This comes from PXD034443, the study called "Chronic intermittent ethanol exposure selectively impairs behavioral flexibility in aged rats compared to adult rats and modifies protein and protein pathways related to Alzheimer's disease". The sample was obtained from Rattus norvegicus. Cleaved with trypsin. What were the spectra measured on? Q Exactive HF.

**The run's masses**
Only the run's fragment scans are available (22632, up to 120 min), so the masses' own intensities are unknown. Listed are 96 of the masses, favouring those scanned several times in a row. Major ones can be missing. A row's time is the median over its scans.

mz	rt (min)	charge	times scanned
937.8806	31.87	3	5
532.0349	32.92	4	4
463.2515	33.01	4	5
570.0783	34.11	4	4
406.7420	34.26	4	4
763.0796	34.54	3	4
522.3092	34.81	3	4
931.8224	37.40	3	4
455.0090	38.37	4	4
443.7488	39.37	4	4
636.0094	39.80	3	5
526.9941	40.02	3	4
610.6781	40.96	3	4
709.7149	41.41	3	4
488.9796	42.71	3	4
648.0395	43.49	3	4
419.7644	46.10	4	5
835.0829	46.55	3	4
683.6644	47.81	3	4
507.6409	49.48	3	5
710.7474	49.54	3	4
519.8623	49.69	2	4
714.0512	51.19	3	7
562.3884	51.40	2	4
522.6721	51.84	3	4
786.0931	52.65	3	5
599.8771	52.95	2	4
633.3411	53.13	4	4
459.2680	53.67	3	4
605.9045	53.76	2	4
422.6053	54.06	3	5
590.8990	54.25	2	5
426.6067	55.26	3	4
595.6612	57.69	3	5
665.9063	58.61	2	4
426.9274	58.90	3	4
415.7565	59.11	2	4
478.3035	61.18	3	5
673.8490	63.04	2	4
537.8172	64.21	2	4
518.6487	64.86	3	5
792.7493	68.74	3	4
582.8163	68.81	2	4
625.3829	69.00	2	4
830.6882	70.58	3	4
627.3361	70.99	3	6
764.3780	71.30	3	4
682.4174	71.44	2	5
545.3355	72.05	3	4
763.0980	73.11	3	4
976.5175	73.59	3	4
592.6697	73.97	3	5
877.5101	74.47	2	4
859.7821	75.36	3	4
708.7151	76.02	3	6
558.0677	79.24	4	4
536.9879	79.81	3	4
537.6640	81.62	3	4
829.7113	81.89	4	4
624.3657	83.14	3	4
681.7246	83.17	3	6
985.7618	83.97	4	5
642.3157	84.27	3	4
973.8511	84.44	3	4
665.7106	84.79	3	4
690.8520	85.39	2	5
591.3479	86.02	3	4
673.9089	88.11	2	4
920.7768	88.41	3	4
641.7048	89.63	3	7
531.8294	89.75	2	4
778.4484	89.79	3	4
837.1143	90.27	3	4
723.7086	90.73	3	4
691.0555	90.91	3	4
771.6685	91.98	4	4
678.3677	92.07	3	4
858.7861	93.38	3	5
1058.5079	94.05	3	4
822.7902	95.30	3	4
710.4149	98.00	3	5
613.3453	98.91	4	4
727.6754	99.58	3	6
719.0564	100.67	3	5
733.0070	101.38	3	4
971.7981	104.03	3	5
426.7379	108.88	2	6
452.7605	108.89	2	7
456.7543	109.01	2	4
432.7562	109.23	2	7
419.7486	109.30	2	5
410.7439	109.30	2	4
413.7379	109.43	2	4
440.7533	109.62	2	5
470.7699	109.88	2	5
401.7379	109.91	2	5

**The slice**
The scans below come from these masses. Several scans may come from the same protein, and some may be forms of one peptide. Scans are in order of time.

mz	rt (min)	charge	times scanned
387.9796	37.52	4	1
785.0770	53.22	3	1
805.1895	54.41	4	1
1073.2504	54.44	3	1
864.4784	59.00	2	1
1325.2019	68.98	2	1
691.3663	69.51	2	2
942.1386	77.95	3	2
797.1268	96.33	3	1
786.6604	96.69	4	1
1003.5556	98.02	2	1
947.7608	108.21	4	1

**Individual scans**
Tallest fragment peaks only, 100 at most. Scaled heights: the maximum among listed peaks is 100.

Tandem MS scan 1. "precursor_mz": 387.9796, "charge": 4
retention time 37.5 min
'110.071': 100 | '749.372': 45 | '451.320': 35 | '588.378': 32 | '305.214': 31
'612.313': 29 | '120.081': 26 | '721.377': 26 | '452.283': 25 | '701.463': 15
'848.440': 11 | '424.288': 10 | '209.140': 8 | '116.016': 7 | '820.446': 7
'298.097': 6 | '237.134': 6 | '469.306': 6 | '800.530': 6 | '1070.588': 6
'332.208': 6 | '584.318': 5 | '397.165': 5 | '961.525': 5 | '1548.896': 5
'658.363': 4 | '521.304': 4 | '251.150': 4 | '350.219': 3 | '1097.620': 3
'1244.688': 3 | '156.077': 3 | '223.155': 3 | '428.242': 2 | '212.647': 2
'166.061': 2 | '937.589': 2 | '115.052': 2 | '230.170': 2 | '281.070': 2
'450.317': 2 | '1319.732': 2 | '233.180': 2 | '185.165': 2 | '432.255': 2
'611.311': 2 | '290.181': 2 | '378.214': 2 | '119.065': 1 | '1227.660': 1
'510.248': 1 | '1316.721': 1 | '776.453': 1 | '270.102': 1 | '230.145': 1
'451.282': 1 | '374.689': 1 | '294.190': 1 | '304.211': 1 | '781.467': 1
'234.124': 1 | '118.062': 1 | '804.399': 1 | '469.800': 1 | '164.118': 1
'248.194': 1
Best candidate: (tmtpro)-FC(cam)HVLHK(tmtpro)
Match probability: 99%
Lower-ranked matches: none in contention
Protein: Huntingtin interacting protein 1 related (Hip1r, F1LML7)
Assignments: 451.32 y1; 588.38 y2; 701.46 y3; 800.53 y4; 937.59 y5; 1097.62 y6; 452.28 b1; 612.31 b2; 749.37 b3; 848.44 b4; 961.53 b5; 424.29 a1; 584.32 a2; 721.38 a3; 820.45 a4; 1548.90 precursor; 209.14 internal-HV-CO; 223.16 internal-LH-CO; 237.13 internal-HV; 251.15 internal-LH; 270.10 internal-C(cam)H-CO; 298.10 internal-C(cam)H; 350.22 internal-HVL; 397.17 internal-C(cam)HV; 510.25 internal-C(cam)HVL; 110.07 immonium H; 120.08 immonium F; 305.21 intact tag

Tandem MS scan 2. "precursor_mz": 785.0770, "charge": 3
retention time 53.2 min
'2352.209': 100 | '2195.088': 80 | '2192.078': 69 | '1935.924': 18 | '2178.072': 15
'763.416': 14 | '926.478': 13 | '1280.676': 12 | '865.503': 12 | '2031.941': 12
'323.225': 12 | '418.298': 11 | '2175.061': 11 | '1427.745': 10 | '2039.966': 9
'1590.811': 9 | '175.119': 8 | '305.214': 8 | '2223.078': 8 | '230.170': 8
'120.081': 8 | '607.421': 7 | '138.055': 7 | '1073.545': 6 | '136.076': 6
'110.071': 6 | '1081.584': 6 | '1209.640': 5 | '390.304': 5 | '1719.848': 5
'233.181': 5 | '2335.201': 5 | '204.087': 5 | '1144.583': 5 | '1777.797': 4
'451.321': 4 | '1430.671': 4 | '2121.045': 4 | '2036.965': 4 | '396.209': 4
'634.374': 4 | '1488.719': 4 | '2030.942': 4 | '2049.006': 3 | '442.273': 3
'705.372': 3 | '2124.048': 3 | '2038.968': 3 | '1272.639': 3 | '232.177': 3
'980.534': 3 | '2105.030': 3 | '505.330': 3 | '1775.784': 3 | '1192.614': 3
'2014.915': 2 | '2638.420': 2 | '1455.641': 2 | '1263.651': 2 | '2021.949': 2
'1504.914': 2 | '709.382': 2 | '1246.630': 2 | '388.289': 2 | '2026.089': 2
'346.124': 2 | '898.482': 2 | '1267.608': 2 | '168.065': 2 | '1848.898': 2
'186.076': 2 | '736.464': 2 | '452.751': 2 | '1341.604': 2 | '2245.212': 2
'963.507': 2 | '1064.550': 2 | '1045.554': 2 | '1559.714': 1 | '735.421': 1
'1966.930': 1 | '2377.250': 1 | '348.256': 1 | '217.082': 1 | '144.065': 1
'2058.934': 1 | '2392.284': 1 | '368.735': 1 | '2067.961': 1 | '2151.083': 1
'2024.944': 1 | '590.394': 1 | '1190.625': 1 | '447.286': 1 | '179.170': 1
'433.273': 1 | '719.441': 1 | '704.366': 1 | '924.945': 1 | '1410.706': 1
Best candidate: (tmtpro)-ISEEYFAQTDEEK(tmtpro)R
Match probability: 99%
Lower-ranked matches: none in contention
Protein: Phosphodiesterase (Pde8b, A0A8I5ZTX5)
Assignments: 175.12 y1; 607.42 y2; 736.46 y3; 368.74 y3++; 865.50 y4; 980.53 y5; 1081.58 y6; 1209.64 y7; 1280.68 y8; 1427.75 y9; 1590.81 y10; 1719.85 y11; 1848.90 y12; 924.95 y12++; 1935.92 y13; 418.30 b1; 505.33 b2; 634.37 b3; 763.42 b4; 926.48 b5; 1073.55 b6; 1144.58 b7; 1272.64 b8; 1488.72 b10; 590.39 y2-NH3; 719.44 y3-NH3; 963.51 y5-NH3; 1064.55 y6-NH3; 1192.61 y7-NH3; 1263.65 y8-NH3; 1410.71 y9-NH3; 705.37 y9-H2O++; 390.30 a1; 735.42 a4; 898.48 a5; 1045.55 a6; 346.12 internal-SEE; 120.08 immonium F; 136.08 immonium Y; 305.21 intact tag

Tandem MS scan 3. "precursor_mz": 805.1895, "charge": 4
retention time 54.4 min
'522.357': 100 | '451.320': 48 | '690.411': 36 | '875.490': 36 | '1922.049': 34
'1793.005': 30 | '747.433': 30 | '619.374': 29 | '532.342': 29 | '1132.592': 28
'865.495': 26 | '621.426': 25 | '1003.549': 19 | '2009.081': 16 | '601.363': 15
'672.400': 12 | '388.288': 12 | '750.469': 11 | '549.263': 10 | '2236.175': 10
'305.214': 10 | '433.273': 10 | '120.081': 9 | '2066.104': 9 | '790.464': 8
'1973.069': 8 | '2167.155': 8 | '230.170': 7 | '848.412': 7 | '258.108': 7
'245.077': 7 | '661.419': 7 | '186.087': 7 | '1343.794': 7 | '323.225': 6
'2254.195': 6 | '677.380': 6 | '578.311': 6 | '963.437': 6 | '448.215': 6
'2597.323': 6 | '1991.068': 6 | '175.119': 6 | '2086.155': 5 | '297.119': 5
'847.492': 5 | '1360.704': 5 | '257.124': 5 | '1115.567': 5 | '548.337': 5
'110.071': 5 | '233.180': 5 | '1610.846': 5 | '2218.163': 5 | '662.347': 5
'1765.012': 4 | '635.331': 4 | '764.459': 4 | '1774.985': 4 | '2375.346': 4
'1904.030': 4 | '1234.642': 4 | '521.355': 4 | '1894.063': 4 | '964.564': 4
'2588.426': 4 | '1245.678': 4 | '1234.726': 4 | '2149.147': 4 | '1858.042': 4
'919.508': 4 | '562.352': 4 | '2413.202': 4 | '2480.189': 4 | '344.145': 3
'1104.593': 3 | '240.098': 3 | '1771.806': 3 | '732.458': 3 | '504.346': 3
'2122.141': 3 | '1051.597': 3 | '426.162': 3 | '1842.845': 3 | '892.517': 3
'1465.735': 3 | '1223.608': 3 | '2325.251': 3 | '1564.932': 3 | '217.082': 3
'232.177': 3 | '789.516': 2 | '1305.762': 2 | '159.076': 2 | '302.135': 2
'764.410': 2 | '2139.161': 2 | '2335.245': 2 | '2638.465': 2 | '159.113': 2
Best candidate: (tmtpro)-GAVSAGQQELDK(tmtpro)ESGTSVDEVAK(tmtpro)
Match probability: 99%
Lower-ranked matches: none in contention
Protein: Methionine aminopeptidase 2 (Metap2, P38062)
Assignments: 451.32 y1; 522.36 y2; 621.43 y3; 750.47 y4; 865.50 y5; 964.56 y6; 1051.60 y7; 1858.04 y12; 1973.07 y13; 2086.16 y14; 433.27 b2; 532.34 b3; 619.37 b4; 690.41 b5; 747.43 b6; 875.49 b7; 1003.55 b8; 1132.59 b9; 1245.68 b10; 1360.70 b11; 1793.01 b12; 1922.05 b13; 2009.08 b14; 2066.10 b15; 2167.16 b16; 2254.20 b17; 1234.64 b19++; 2597.32 b20; 732.46 y4-H2O; 847.49 y5-H2O; 2325.25 y16-H2O; 601.36 b4-H2O; 672.40 b5-H2O; 1115.57 b9-NH3; 1774.99 b12-H2O; 1904.03 b13-H2O; 1991.07 b14-H2O; 2149.15 b16-H2O; 2236.18 b17-H2O; 2335.25 b18-H2O; 504.35 a3; 1104.59 a9; 1765.01 a12; 1894.06 a13; 2139.16 a16; 159.08 internal-SA; 186.09 internal-GQ; 217.08 internal-ES; 240.10 internal-QE-H2O; 245.08 internal-DE; 257.12 internal-QQ; 258.11 internal-QE; 302.14 internal-SVD; 344.15 internal-VDE; 548.34 internal-DK(tmtpro); 562.35 internal-K(tmtpro)E; 661.42 internal-LDK(tmtpro); 677.38 internal-DK(tmtpro)E; 764.41 internal-DK(tmtpro)ES; 790.46 internal-ELDK(tmtpro); 305.21 intact tag

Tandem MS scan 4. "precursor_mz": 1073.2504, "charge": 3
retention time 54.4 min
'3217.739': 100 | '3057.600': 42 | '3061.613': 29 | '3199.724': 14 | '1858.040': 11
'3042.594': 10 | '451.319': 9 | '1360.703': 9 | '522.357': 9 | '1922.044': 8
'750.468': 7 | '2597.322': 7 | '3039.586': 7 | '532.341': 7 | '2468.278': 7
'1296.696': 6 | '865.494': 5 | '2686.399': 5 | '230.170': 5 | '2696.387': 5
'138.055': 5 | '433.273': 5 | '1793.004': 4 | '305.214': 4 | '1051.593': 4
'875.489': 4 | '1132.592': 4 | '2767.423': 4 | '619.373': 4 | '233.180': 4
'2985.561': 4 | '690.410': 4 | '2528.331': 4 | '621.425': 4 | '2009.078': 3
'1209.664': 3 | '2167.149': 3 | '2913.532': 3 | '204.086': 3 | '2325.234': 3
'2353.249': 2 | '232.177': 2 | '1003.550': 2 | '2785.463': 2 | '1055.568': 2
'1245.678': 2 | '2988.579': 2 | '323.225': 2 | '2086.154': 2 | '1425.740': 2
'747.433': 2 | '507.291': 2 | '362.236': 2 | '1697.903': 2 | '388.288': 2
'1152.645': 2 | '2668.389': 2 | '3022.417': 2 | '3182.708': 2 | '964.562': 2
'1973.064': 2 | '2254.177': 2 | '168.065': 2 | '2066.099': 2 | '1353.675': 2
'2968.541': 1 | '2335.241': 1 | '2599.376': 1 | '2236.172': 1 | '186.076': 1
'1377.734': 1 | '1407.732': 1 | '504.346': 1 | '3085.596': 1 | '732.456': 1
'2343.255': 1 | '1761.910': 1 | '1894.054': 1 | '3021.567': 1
Same neutral mass as scan 3, in a different charge state and at about the same time. Shared peaks include that scan's y3, y4, y5, y6, y7, y12, y13 and y14.
Best candidate: (tmtpro)-GAVSAGQQELDK(tmtpro)ESGTSVDEVAK(tmtpro)
Match probability: 99%
Lower-ranked matches: none in contention
Protein: Methionine aminopeptidase 2 (Metap2, P38062)
Assignments: 451.32 y1; 522.36 y2; 621.43 y3; 750.47 y4; 865.49 y5; 964.56 y6; 1051.59 y7; 1152.65 y8; 1209.66 y9; 1296.70 y10; 1425.74 y11; 1858.04 y12; 1973.06 y13; 2086.15 y14; 2343.26 y16; 2528.33 y18; 2599.38 y19; 2686.40 y20; 2785.46 y21; 362.24 b1; 433.27 b2; 532.34 b3; 619.37 b4; 690.41 b5; 747.43 b6; 875.49 b7; 1003.55 b8; 1132.59 b9; 1245.68 b10; 1360.70 b11; 1793.00 b12; 1922.04 b13; 2009.08 b14; 2066.10 b15; 2167.15 b16; 2254.18 b17; 2353.25 b18; 2468.28 b19; 2597.32 b20; 2696.39 b21; 2767.42 b22; 732.46 y4-H2O; 1407.73 y11-H2O; 2325.23 y16-H2O; 2668.39 y20-H2O; 2236.17 b17-H2O; 2335.24 b18-H2O; 504.35 a3; 1894.05 a13; 3217.74 precursor; 305.21 intact tag

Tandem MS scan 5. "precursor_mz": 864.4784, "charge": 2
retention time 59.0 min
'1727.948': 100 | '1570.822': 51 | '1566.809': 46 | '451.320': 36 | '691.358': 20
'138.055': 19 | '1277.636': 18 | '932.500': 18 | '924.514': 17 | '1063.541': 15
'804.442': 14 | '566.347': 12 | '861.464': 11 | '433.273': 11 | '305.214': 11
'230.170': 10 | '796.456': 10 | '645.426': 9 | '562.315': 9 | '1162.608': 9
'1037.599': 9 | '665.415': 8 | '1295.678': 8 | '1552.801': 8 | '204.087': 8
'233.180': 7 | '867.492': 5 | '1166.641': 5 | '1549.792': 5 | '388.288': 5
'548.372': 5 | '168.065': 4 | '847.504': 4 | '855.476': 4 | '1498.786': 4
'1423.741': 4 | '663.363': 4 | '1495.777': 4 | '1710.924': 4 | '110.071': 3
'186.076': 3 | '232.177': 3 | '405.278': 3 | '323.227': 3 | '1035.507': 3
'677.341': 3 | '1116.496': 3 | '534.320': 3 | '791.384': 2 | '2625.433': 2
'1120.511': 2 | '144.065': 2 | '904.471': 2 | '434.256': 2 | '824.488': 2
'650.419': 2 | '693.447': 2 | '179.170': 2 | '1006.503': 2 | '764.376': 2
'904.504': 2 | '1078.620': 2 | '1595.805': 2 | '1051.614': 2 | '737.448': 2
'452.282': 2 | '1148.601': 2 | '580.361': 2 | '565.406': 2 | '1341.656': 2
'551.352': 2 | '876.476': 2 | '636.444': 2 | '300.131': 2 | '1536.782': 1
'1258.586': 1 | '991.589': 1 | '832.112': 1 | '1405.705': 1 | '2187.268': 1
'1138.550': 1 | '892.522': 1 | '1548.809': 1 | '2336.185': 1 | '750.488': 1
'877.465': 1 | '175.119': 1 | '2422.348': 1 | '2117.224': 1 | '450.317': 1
Best candidate: (tmtpro)-QEELGAMVDK(tmtpro)
Match probability: 99%
Lower-ranked matches: none in contention
Protein: Huntingtin interacting protein 1 related (Hip1r, F1LML7)
Assignments: 451.32 y1; 566.35 y2; 665.42 y3; 796.46 y4; 867.49 y5; 924.51 y6; 1037.60 y7; 1166.64 y8; 1295.68 y9; 433.27 b1; 562.32 b2; 691.36 b3; 804.44 b4; 861.46 b5; 932.50 b6; 1063.54 b7; 1162.61 b8; 1277.64 b9; 405.28 a1; 534.32 a2; 663.36 a3; 904.50 a6; 855.48 precursor-H2O++; 1727.95 precursor; 305.21 intact tag
Likely co-fragmented peptide: (tmtpro)-FVVQNVSAQK(tmtpro) (2+, m/z 864.52): 551.35 b2; 650.42 b3; 737.45 y4; 892.52 b5; 991.59 b6; 1078.62 b7

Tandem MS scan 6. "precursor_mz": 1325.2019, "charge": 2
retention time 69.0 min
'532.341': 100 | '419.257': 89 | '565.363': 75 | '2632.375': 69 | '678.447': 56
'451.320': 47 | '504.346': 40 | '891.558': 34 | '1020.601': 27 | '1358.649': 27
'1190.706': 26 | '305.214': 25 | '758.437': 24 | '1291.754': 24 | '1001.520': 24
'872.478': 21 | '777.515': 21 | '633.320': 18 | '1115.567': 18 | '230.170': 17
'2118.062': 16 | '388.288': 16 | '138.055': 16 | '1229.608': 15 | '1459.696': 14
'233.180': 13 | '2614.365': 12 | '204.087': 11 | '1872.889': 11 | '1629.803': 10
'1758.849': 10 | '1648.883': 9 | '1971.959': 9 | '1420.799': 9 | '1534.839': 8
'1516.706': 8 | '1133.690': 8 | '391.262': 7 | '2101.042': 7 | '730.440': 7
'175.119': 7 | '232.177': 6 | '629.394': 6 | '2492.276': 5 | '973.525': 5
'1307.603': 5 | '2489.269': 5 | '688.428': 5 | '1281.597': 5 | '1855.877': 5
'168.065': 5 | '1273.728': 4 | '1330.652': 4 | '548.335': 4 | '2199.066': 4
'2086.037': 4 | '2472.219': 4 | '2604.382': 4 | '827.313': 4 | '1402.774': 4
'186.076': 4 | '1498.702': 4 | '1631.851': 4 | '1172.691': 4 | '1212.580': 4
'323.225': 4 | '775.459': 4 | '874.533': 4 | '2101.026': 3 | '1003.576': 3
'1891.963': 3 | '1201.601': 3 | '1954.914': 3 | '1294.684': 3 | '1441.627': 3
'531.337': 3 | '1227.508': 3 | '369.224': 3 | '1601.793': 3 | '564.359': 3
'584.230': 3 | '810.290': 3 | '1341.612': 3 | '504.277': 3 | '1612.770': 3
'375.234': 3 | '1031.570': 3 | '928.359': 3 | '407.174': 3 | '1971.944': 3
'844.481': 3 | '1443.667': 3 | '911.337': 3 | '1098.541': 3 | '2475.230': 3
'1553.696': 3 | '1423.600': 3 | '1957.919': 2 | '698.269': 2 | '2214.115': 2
Best candidate: (tmtpro)-NLPENENNETGLENVINK(tmtpro)
Match probability: 99%
Lower-ranked matches: none in contention
Protein: E3 ubiquitin-protein ligase (Ubr1, D5MTG9)
Assignments: 451.32 y1; 565.36 y2; 678.45 y3; 777.52 y4; 891.56 y5; 1020.60 y6; 1133.69 y7; 1190.71 y8; 1291.75 y9; 1420.80 y10; 1534.84 y11; 1648.88 y12; 1891.96 y14; 2118.06 y16; 419.26 b1; 532.34 b2; 629.39 b3; 758.44 b4; 872.48 b5; 1001.52 b6; 1115.57 b7; 1229.61 b8; 1358.65 b9; 1459.70 b10; 1516.71 b11; 1629.80 b12; 1758.85 b13; 1872.89 b14; 1971.96 b15; 2199.07 b17; 548.34 y2-NH3; 874.53 y5-NH3; 1003.58 y6-NH3; 1172.69 y8-H2O; 1402.77 y10-H2O; 1631.85 y12-NH3; 2101.04 y16-NH3; 2214.12 y17-NH3; 1098.54 b7-NH3; 1212.58 b8-NH3; 1341.61 b9-NH3; 1498.70 b11-H2O; 1612.77 b12-NH3; 1855.88 b14-NH3; 1954.91 b15-NH3; 391.26 a1; 504.35 a2; 730.44 a4; 844.48 a5; 973.53 a6; 1330.65 a9; 584.23 internal-PENEN; 698.27 internal-PENENN; 305.21 intact tag

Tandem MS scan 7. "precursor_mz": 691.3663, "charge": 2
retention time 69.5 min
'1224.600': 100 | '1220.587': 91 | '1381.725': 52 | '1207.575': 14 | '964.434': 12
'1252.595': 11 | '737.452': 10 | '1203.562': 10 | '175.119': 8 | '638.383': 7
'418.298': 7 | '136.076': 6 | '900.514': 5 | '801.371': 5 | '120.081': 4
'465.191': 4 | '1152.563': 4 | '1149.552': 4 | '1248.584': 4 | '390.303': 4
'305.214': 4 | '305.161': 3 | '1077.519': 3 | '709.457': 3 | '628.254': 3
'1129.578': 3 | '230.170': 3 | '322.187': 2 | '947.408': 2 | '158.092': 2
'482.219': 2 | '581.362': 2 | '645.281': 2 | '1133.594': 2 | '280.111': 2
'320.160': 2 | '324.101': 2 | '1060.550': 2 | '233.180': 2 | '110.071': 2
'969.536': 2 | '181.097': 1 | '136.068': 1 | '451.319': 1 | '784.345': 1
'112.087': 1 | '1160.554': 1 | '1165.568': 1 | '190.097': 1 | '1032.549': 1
Best candidate: (tmtpro)-LYGVYC(cam)FR
Match probability: 99%
Lower-ranked matches: none in contention
Protein: Hyaluronan and proteoglycan link protein 1 (Hapln1, P03994)
Assignments: 175.12 y1; 322.19 y2; 482.22 y3; 645.28 y4; 801.37 y6; 964.43 y7; 418.30 b1; 581.36 b2; 638.38 b3; 737.45 b4; 900.51 b5; 1060.55 b6; 158.09 y1-NH3; 305.16 y2-NH3; 465.19 y3-NH3; 628.25 y4-NH3; 784.35 y6-NH3; 947.41 y7-NH3; 390.30 a1; 709.46 a4; 1032.55 a6; 1381.73 precursor; 320.16 internal-YGV; 112.09 immonium R-NH3; 120.08 immonium F; 136.08 immonium Y; 305.21 intact tag

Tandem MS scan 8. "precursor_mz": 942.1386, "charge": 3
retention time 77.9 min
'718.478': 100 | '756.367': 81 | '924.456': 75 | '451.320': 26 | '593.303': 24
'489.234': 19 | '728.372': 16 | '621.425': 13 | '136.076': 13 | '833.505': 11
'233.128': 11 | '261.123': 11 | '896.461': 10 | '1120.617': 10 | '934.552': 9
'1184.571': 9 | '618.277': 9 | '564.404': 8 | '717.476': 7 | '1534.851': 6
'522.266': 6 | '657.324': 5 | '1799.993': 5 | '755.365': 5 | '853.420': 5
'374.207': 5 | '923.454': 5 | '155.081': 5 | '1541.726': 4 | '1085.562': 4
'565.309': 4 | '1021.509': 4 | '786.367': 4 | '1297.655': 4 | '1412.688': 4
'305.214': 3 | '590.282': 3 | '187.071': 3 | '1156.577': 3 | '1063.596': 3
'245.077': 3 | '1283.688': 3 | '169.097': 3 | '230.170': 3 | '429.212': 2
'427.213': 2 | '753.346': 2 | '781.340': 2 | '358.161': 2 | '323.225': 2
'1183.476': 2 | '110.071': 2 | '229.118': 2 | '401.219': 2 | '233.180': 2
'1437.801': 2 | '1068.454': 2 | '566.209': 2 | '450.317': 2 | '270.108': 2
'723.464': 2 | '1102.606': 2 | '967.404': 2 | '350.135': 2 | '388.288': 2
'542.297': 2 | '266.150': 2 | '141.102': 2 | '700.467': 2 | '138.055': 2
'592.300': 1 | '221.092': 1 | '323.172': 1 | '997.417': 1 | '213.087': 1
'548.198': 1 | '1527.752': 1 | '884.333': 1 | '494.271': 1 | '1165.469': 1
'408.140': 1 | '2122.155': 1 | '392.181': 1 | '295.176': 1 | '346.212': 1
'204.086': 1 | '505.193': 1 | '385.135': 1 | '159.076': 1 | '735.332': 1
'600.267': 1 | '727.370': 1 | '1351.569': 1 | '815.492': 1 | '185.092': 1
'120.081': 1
Best candidate: (tmtpro)-GC(cam)AYPAPYLDEYGETDPGLK(tmtpro)
Match probability: 99%
Lower-ranked matches: none in contention
Protein: E3 ubiquitin-protein ligase (Ubr1, D5MTG9)
Assignments: 451.32 y1; 564.40 y2; 621.43 y3; 718.48 y4; 833.51 y5; 934.55 y6; 1063.60 y7; 1120.62 y8; 1283.69 y9; 1527.75 y11; 522.27 b2; 593.30 b3; 756.37 b4; 853.42 b5; 924.46 b6; 1021.51 b7; 1184.57 b8; 1297.66 b9; 1412.69 b10; 1541.73 b11; 700.47 y4-H2O; 815.49 y5-H2O; 1102.61 y8-H2O; 494.27 a2; 565.31 a3; 728.37 a4; 896.46 a6; 1156.58 a8; 141.10 internal-PA-CO; 155.08 internal-PG; 159.08 internal-GE-CO; 169.10 internal-PA; 185.09 internal-DP-CO; 187.07 internal-GE; 213.09 internal-DP; 221.09 internal-YG; 229.12 internal-LD; 233.13 internal-YP-CO; 245.08 internal-DE; 261.12 internal-YP; 266.15 internal-PAP; 270.11 internal-DPG; 350.14 internal-EYG; 358.16 internal-LDE; 374.21 internal-PYL; 392.18 internal-YLD; 408.14 internal-DEY; 429.21 internal-YPAP; 489.23 internal-PYLD; 542.30 internal-PAPYL; 618.28 internal-PYLDE; 657.32 internal-PAPYLD; 781.34 internal-PYLDEY; 136.08 immonium Y; 305.21 intact tag

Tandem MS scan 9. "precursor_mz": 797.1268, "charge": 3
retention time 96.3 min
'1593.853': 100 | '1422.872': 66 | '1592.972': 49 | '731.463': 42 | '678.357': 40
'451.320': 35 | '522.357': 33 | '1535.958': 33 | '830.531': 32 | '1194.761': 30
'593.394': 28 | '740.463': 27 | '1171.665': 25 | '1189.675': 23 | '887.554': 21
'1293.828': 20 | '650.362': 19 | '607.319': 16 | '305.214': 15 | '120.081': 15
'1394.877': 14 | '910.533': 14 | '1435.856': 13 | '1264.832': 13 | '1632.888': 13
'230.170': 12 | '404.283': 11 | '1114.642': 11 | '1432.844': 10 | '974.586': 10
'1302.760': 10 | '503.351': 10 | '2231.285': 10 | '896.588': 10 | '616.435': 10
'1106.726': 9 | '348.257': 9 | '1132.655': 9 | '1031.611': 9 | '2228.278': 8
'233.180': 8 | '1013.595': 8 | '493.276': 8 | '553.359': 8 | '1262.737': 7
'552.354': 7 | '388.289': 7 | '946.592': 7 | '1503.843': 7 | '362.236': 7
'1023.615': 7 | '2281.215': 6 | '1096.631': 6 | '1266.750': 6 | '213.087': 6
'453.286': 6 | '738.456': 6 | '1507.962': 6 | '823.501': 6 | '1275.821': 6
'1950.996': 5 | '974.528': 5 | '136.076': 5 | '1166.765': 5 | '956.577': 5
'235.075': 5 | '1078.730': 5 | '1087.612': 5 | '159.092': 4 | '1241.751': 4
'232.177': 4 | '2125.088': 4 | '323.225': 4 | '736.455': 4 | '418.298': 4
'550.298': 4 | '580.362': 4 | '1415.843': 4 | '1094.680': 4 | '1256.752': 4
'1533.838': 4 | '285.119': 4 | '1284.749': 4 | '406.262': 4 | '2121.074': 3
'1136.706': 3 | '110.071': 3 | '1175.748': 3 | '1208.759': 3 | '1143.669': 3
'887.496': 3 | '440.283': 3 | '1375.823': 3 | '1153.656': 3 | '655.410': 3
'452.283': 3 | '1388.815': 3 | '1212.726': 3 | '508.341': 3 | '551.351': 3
Best candidate: (tmtpro)-VVLDVGSGTGILSM(ox)FAAK(tmtpro)
Match probability: 99%
Lower-ranked matches: none in contention
Protein: Protein arginine methyltransferase 8 (Prmt8, A0ABK0M8P3)
Assignments: 451.32 y1; 522.36 y2; 593.39 y3; 740.46 y4; 887.50 y5; 974.53 y6; 1087.61 y7; 404.28 b1; 503.35 b2; 616.44 b3; 731.46 b4; 830.53 b5; 887.55 b6; 974.59 b7; 1031.61 b8; 1132.66 b9; 1189.68 b10; 1302.76 b11; 1415.84 b12; 823.50 y5-CH4SO; 910.53 y6-CH4SO; 1023.62 y7-CH4SO; 1136.71 y8-CH4SO; 956.58 b7-H2O; 1013.60 b8-H2O; 1114.64 b9-H2O; 1171.67 b10-H2O; 1284.75 b11-H2O; 946.59 a7; 120.08 immonium F; 305.21 intact tag

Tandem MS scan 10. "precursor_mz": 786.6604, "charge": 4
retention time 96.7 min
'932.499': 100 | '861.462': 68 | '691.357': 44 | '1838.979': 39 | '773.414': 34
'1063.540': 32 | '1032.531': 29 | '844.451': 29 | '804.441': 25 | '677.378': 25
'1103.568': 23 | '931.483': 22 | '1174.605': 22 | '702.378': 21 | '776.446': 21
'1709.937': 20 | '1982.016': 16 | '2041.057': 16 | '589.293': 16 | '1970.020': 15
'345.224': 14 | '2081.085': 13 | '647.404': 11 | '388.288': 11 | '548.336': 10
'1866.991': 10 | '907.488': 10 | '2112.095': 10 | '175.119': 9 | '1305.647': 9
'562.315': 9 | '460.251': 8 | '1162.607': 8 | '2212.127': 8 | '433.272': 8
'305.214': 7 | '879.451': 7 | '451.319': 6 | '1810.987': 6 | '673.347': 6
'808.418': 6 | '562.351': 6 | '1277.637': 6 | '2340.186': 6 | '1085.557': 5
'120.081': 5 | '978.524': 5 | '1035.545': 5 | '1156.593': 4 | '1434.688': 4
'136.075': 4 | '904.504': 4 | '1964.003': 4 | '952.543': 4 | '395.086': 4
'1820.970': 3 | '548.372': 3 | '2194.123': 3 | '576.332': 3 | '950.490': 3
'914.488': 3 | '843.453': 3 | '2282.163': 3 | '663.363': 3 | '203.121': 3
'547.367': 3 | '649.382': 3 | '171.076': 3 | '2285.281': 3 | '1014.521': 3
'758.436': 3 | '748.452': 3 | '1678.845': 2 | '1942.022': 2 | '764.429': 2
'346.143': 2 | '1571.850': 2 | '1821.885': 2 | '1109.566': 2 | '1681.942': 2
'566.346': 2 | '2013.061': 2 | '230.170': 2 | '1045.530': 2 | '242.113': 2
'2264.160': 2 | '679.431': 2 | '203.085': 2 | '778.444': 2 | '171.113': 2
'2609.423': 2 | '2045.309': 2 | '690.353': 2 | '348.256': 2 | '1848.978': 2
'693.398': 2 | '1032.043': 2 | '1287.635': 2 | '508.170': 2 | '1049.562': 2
Against scan 5, the neutral mass is about 1415.67 Da heavier. The peaks in common include scan 5's b2, b3, b4, b5, b6, b7, b8 and b9. Shifted by that mass: that scan's y1 to 1866.99 (y15 here), y2 to 1982.02 (y16 here), y3 to 2081.09 (y17 here), y4 to 2212.13 (y18 here), y6 to 2340.19 (y20 here).
Best candidate: (tmtpro)-QEELGAMVDK(tmtpro)EMAATSAAIEDAVR
Match probability: 99%
Lower-ranked matches: none in contention
Protein: Huntingtin interacting protein 1 related (Hip1r, F1LML7)
Assignments: 175.12 y1; 345.22 y3; 460.25 y4; 589.29 y5; 702.38 y6; 773.41 y7; 844.45 y8; 931.48 y9; 1032.53 y10; 1103.57 y11; 1174.61 y12; 1305.65 y13; 1434.69 y14; 1866.99 y15; 1982.02 y16; 2081.09 y17; 2212.13 y18; 2340.19 y20; 433.27 b1; 562.32 b2; 691.36 b3; 804.44 b4; 861.46 b5; 932.50 b6; 1063.54 b7; 1162.61 b8; 1277.64 b9; 1709.94 b10; 1838.98 b11; 1970.02 b12; 2041.06 b13; 2112.10 b14; 1014.52 y10-H2O; 1085.56 y11-H2O; 1156.59 y12-H2O; 1287.64 y13-H2O; 1848.98 y15-H2O; 1964.00 y16-H2O; 1032.04 y17-H2O++; 2194.12 y18-H2O; 673.35 b3-H2O; 843.45 b5-H2O; 914.49 b6-H2O; 1045.53 b7-H2O; 1820.97 b11-H2O; 2282.16 b16-H2O; 663.36 a3; 776.45 a4; 904.50 a6; 1035.55 a7; 1681.94 a10; 1810.99 a11; 1942.02 a12; 2013.06 a13; 171.11 internal-LG; 203.09 internal-AM; 346.14 internal-MVD; 548.34 internal-DK(tmtpro); 562.35 internal-K(tmtpro)E; 647.40 internal-VDK(tmtpro); 677.38 internal-DK(tmtpro)E; 764.43 internal-K(tmtpro)EMA; 778.44 internal-MVDK(tmtpro); 808.42 internal-DK(tmtpro)EM; 305.21 intact tag

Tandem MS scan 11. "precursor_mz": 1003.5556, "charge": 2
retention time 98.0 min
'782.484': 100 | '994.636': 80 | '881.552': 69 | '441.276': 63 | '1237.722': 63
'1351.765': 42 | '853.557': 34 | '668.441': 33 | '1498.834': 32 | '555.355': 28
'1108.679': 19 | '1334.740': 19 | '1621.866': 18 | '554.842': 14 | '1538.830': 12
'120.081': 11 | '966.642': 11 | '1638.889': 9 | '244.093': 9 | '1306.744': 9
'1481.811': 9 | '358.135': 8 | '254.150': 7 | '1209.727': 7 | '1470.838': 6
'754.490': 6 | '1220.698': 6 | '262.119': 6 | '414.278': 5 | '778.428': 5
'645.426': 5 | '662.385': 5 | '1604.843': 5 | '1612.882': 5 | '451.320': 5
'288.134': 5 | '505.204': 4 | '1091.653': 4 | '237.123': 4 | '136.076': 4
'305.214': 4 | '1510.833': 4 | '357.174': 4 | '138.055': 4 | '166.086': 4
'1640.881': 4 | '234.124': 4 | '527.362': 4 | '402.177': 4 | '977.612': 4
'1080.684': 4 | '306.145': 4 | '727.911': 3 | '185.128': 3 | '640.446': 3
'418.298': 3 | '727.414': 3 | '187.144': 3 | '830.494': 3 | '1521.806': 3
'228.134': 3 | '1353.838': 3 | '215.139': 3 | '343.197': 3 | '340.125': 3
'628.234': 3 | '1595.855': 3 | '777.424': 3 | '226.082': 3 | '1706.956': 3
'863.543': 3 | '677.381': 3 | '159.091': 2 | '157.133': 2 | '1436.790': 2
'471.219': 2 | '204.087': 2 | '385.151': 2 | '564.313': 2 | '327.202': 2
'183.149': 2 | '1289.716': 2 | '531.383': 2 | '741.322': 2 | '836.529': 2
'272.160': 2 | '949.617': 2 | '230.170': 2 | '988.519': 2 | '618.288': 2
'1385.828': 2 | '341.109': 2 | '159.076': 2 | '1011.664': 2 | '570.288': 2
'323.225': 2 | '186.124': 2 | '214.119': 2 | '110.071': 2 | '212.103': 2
Best candidate: (tmtpro)-HLLNVINENFGTLAF
Match probability: 99%
Lower-ranked matches: none in contention
Protein: Methionine aminopeptidase 2 (Metap2, P38062)
Assignments: 166.09 y1; 237.12 y2; 555.36 b2; 668.44 b3; 782.48 b4; 881.55 b5; 994.64 b6; 1108.68 b7; 554.84 b7++; 1237.72 b8; 1351.77 b9; 1498.83 b10; 778.43 b11++; 863.54 b5-H2O; 977.61 b6-NH3; 1091.65 b7-NH3; 1220.70 b8-NH3; 1334.74 b9-NH3; 1481.81 b10-NH3; 1538.83 b11-NH3; 1638.89 b12-H2O; 414.28 a1; 527.36 a2; 640.45 a3; 754.49 a4; 853.56 a5; 966.64 a6; 1080.68 a7; 1209.73 a8; 1470.84 a10; 157.13 internal-LA-CO; 159.08 internal-GT; 185.13 internal-LA; 186.12 internal-NV-CO; 187.14 internal-TL-CO; 214.12 internal-NV; 215.14 internal-TL; 226.08 internal-NE-H2O; 228.13 internal-LN; 234.12 internal-NF-CO; 244.09 internal-NE; 254.15 internal-GTL-H2O; 262.12 internal-NF; 272.16 internal-GTL; 288.13 internal-FGT-H2O; 306.15 internal-FGT; 327.20 internal-LNV; 340.13 internal-NEN-H2O; 343.20 internal-GTLA; 357.17 internal-INE; 358.14 internal-NEN; 471.22 internal-INEN; 505.20 internal-NENF; 110.07 immonium H; 120.08 immonium F; 305.21 intact tag

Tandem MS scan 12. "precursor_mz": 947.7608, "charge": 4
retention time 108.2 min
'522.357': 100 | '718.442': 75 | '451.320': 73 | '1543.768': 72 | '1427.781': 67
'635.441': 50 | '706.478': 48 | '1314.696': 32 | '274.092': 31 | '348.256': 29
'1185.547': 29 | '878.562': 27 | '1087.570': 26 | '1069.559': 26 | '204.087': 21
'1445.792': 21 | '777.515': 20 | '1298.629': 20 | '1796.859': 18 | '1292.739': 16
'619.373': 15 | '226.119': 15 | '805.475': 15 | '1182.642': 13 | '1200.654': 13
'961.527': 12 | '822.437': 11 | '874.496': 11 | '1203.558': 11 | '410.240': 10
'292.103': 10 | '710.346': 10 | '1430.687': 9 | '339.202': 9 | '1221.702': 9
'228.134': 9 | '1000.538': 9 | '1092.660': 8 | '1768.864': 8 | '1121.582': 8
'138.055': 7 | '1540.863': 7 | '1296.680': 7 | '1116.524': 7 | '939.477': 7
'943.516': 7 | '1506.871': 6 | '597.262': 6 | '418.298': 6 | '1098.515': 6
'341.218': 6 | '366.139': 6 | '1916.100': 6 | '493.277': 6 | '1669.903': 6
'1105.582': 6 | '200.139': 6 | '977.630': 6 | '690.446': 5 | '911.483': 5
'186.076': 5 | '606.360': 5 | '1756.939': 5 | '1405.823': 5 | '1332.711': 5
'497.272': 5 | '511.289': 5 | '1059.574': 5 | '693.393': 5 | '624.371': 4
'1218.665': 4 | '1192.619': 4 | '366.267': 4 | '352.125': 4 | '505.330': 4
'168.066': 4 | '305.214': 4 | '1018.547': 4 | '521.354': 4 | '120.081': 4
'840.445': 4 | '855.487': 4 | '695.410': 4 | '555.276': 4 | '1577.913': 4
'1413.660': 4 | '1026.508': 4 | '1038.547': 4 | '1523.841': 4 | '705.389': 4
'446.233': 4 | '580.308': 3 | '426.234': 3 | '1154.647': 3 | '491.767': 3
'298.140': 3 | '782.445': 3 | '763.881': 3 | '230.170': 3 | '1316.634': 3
Best candidate: unassigned

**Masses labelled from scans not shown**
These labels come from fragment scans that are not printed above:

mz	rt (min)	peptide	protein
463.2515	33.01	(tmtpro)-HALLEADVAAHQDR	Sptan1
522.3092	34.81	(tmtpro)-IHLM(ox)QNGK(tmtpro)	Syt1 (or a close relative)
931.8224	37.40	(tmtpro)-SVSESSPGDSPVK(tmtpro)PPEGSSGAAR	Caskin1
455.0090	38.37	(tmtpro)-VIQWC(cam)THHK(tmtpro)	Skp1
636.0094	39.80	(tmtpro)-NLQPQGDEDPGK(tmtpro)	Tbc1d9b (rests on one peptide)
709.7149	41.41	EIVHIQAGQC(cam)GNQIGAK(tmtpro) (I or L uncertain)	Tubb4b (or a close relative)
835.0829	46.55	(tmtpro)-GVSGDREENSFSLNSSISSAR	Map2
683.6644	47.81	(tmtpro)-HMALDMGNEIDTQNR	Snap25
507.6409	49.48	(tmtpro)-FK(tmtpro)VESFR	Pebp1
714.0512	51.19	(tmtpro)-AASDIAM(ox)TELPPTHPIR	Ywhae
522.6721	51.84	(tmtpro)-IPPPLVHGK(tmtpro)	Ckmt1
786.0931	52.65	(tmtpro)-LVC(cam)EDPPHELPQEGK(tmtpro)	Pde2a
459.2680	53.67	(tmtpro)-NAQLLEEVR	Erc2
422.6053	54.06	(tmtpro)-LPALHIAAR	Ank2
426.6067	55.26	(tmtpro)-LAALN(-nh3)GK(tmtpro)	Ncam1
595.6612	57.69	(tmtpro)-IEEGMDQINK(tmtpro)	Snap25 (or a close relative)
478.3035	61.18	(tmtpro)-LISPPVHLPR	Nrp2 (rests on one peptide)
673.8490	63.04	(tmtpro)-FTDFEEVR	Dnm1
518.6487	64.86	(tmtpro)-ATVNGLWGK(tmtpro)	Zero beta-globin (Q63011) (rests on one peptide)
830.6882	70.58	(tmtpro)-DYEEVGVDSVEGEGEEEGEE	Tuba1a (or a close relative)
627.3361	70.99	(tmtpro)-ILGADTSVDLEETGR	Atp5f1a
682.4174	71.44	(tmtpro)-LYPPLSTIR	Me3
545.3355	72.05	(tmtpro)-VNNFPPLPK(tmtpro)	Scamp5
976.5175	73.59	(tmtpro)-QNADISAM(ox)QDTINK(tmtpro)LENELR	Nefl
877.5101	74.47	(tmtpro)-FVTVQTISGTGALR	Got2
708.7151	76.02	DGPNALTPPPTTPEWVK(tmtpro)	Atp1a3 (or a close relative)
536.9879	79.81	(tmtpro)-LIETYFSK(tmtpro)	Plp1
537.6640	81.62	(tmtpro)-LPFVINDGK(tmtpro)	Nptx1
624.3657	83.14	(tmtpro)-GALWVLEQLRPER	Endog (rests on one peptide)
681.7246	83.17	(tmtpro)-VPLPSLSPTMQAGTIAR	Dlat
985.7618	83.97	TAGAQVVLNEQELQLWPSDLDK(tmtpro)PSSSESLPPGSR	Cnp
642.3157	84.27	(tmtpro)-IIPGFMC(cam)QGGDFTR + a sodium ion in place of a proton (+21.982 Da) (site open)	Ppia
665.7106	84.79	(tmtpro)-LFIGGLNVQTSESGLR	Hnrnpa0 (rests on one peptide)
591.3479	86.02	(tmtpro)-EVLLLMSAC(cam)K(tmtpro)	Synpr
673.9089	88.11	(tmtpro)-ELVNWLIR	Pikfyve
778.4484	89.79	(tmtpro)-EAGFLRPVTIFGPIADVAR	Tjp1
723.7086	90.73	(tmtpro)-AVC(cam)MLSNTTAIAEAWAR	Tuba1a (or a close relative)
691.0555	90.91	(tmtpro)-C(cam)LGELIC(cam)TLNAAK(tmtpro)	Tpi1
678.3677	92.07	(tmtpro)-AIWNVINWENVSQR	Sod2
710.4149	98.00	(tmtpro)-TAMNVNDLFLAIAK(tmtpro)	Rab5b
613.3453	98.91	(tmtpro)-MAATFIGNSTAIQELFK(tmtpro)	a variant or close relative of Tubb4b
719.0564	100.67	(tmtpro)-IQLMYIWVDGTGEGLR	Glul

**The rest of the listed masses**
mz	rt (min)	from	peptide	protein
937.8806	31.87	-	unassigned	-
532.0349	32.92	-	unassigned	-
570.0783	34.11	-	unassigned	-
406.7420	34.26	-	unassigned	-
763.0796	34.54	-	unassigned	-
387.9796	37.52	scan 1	(tmtpro)-FC(cam)HVLHK(tmtpro)	Hip1r
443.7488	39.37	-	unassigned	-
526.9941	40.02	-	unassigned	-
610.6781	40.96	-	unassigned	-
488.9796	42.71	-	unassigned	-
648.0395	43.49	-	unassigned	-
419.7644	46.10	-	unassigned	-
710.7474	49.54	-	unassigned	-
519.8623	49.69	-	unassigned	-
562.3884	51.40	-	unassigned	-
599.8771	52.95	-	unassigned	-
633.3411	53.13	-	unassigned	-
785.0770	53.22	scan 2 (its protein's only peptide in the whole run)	(tmtpro)-ISEEYFAQTDEEK(tmtpro)R	Pde8b (rests on one peptide)
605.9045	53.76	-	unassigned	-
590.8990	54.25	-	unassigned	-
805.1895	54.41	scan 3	(tmtpro)-GAVSAGQQELDK(tmtpro)ESGTSVDEVAK(tmtpro)	Metap2
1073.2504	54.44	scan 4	(tmtpro)-GAVSAGQQELDK(tmtpro)ESGTSVDEVAK(tmtpro)	Metap2
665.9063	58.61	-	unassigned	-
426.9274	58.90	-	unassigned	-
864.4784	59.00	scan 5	(tmtpro)-QEELGAMVDK(tmtpro)	Hip1r
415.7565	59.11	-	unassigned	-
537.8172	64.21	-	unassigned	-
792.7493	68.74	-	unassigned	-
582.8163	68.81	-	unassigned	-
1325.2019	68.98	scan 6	(tmtpro)-NLPENENNETGLENVINK(tmtpro)	Ubr1
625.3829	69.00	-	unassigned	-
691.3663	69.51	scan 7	(tmtpro)-LYGVYC(cam)FR	Hapln1
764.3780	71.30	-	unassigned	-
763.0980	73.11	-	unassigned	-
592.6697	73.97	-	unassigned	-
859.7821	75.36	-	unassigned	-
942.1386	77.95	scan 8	(tmtpro)-GC(cam)AYPAPYLDEYGETDPGLK(tmtpro)	Ubr1
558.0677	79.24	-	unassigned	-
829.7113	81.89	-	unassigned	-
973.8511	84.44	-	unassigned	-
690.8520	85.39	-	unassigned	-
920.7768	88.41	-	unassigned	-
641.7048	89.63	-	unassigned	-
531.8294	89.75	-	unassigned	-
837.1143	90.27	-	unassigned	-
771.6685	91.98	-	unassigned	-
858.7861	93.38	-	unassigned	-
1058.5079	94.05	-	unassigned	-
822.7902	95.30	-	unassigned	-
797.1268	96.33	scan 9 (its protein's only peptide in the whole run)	(tmtpro)-VVLDVGSGTGILSM(ox)FAAK(tmtpro)	Prmt8 (rests on one peptide)
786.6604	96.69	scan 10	(tmtpro)-QEELGAMVDK(tmtpro)EMAATSAAIEDAVR	Hip1r
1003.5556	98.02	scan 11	(tmtpro)-HLLNVINENFGTLAF	Metap2
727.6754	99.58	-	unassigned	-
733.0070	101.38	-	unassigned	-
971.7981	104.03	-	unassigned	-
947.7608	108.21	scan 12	unassigned	-
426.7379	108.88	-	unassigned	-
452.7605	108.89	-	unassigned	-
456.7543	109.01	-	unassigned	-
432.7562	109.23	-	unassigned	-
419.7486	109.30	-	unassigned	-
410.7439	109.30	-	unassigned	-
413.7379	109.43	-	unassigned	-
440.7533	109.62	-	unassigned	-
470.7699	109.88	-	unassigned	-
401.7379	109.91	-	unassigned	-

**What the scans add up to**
- Scans 1, 5 and 10: 3 peptides of Huntingtin interacting protein 1 related (Hip1r, F1LML7). These scans cover residues 86-92 and 777-800 of its 1073 residues.
- Scans 3, 4 and 11: 2 peptides of Methionine aminopeptidase 2 (Metap2, P38062). These scans cover residues 47-69 and 401-415 of its 478 residues.
- Scans 6 and 8: 2 peptides of E3 ubiquitin-protein ligase (Ubr1, D5MTG9). These scans cover residues 789-806 and 1692-1711 of its 1757 residues.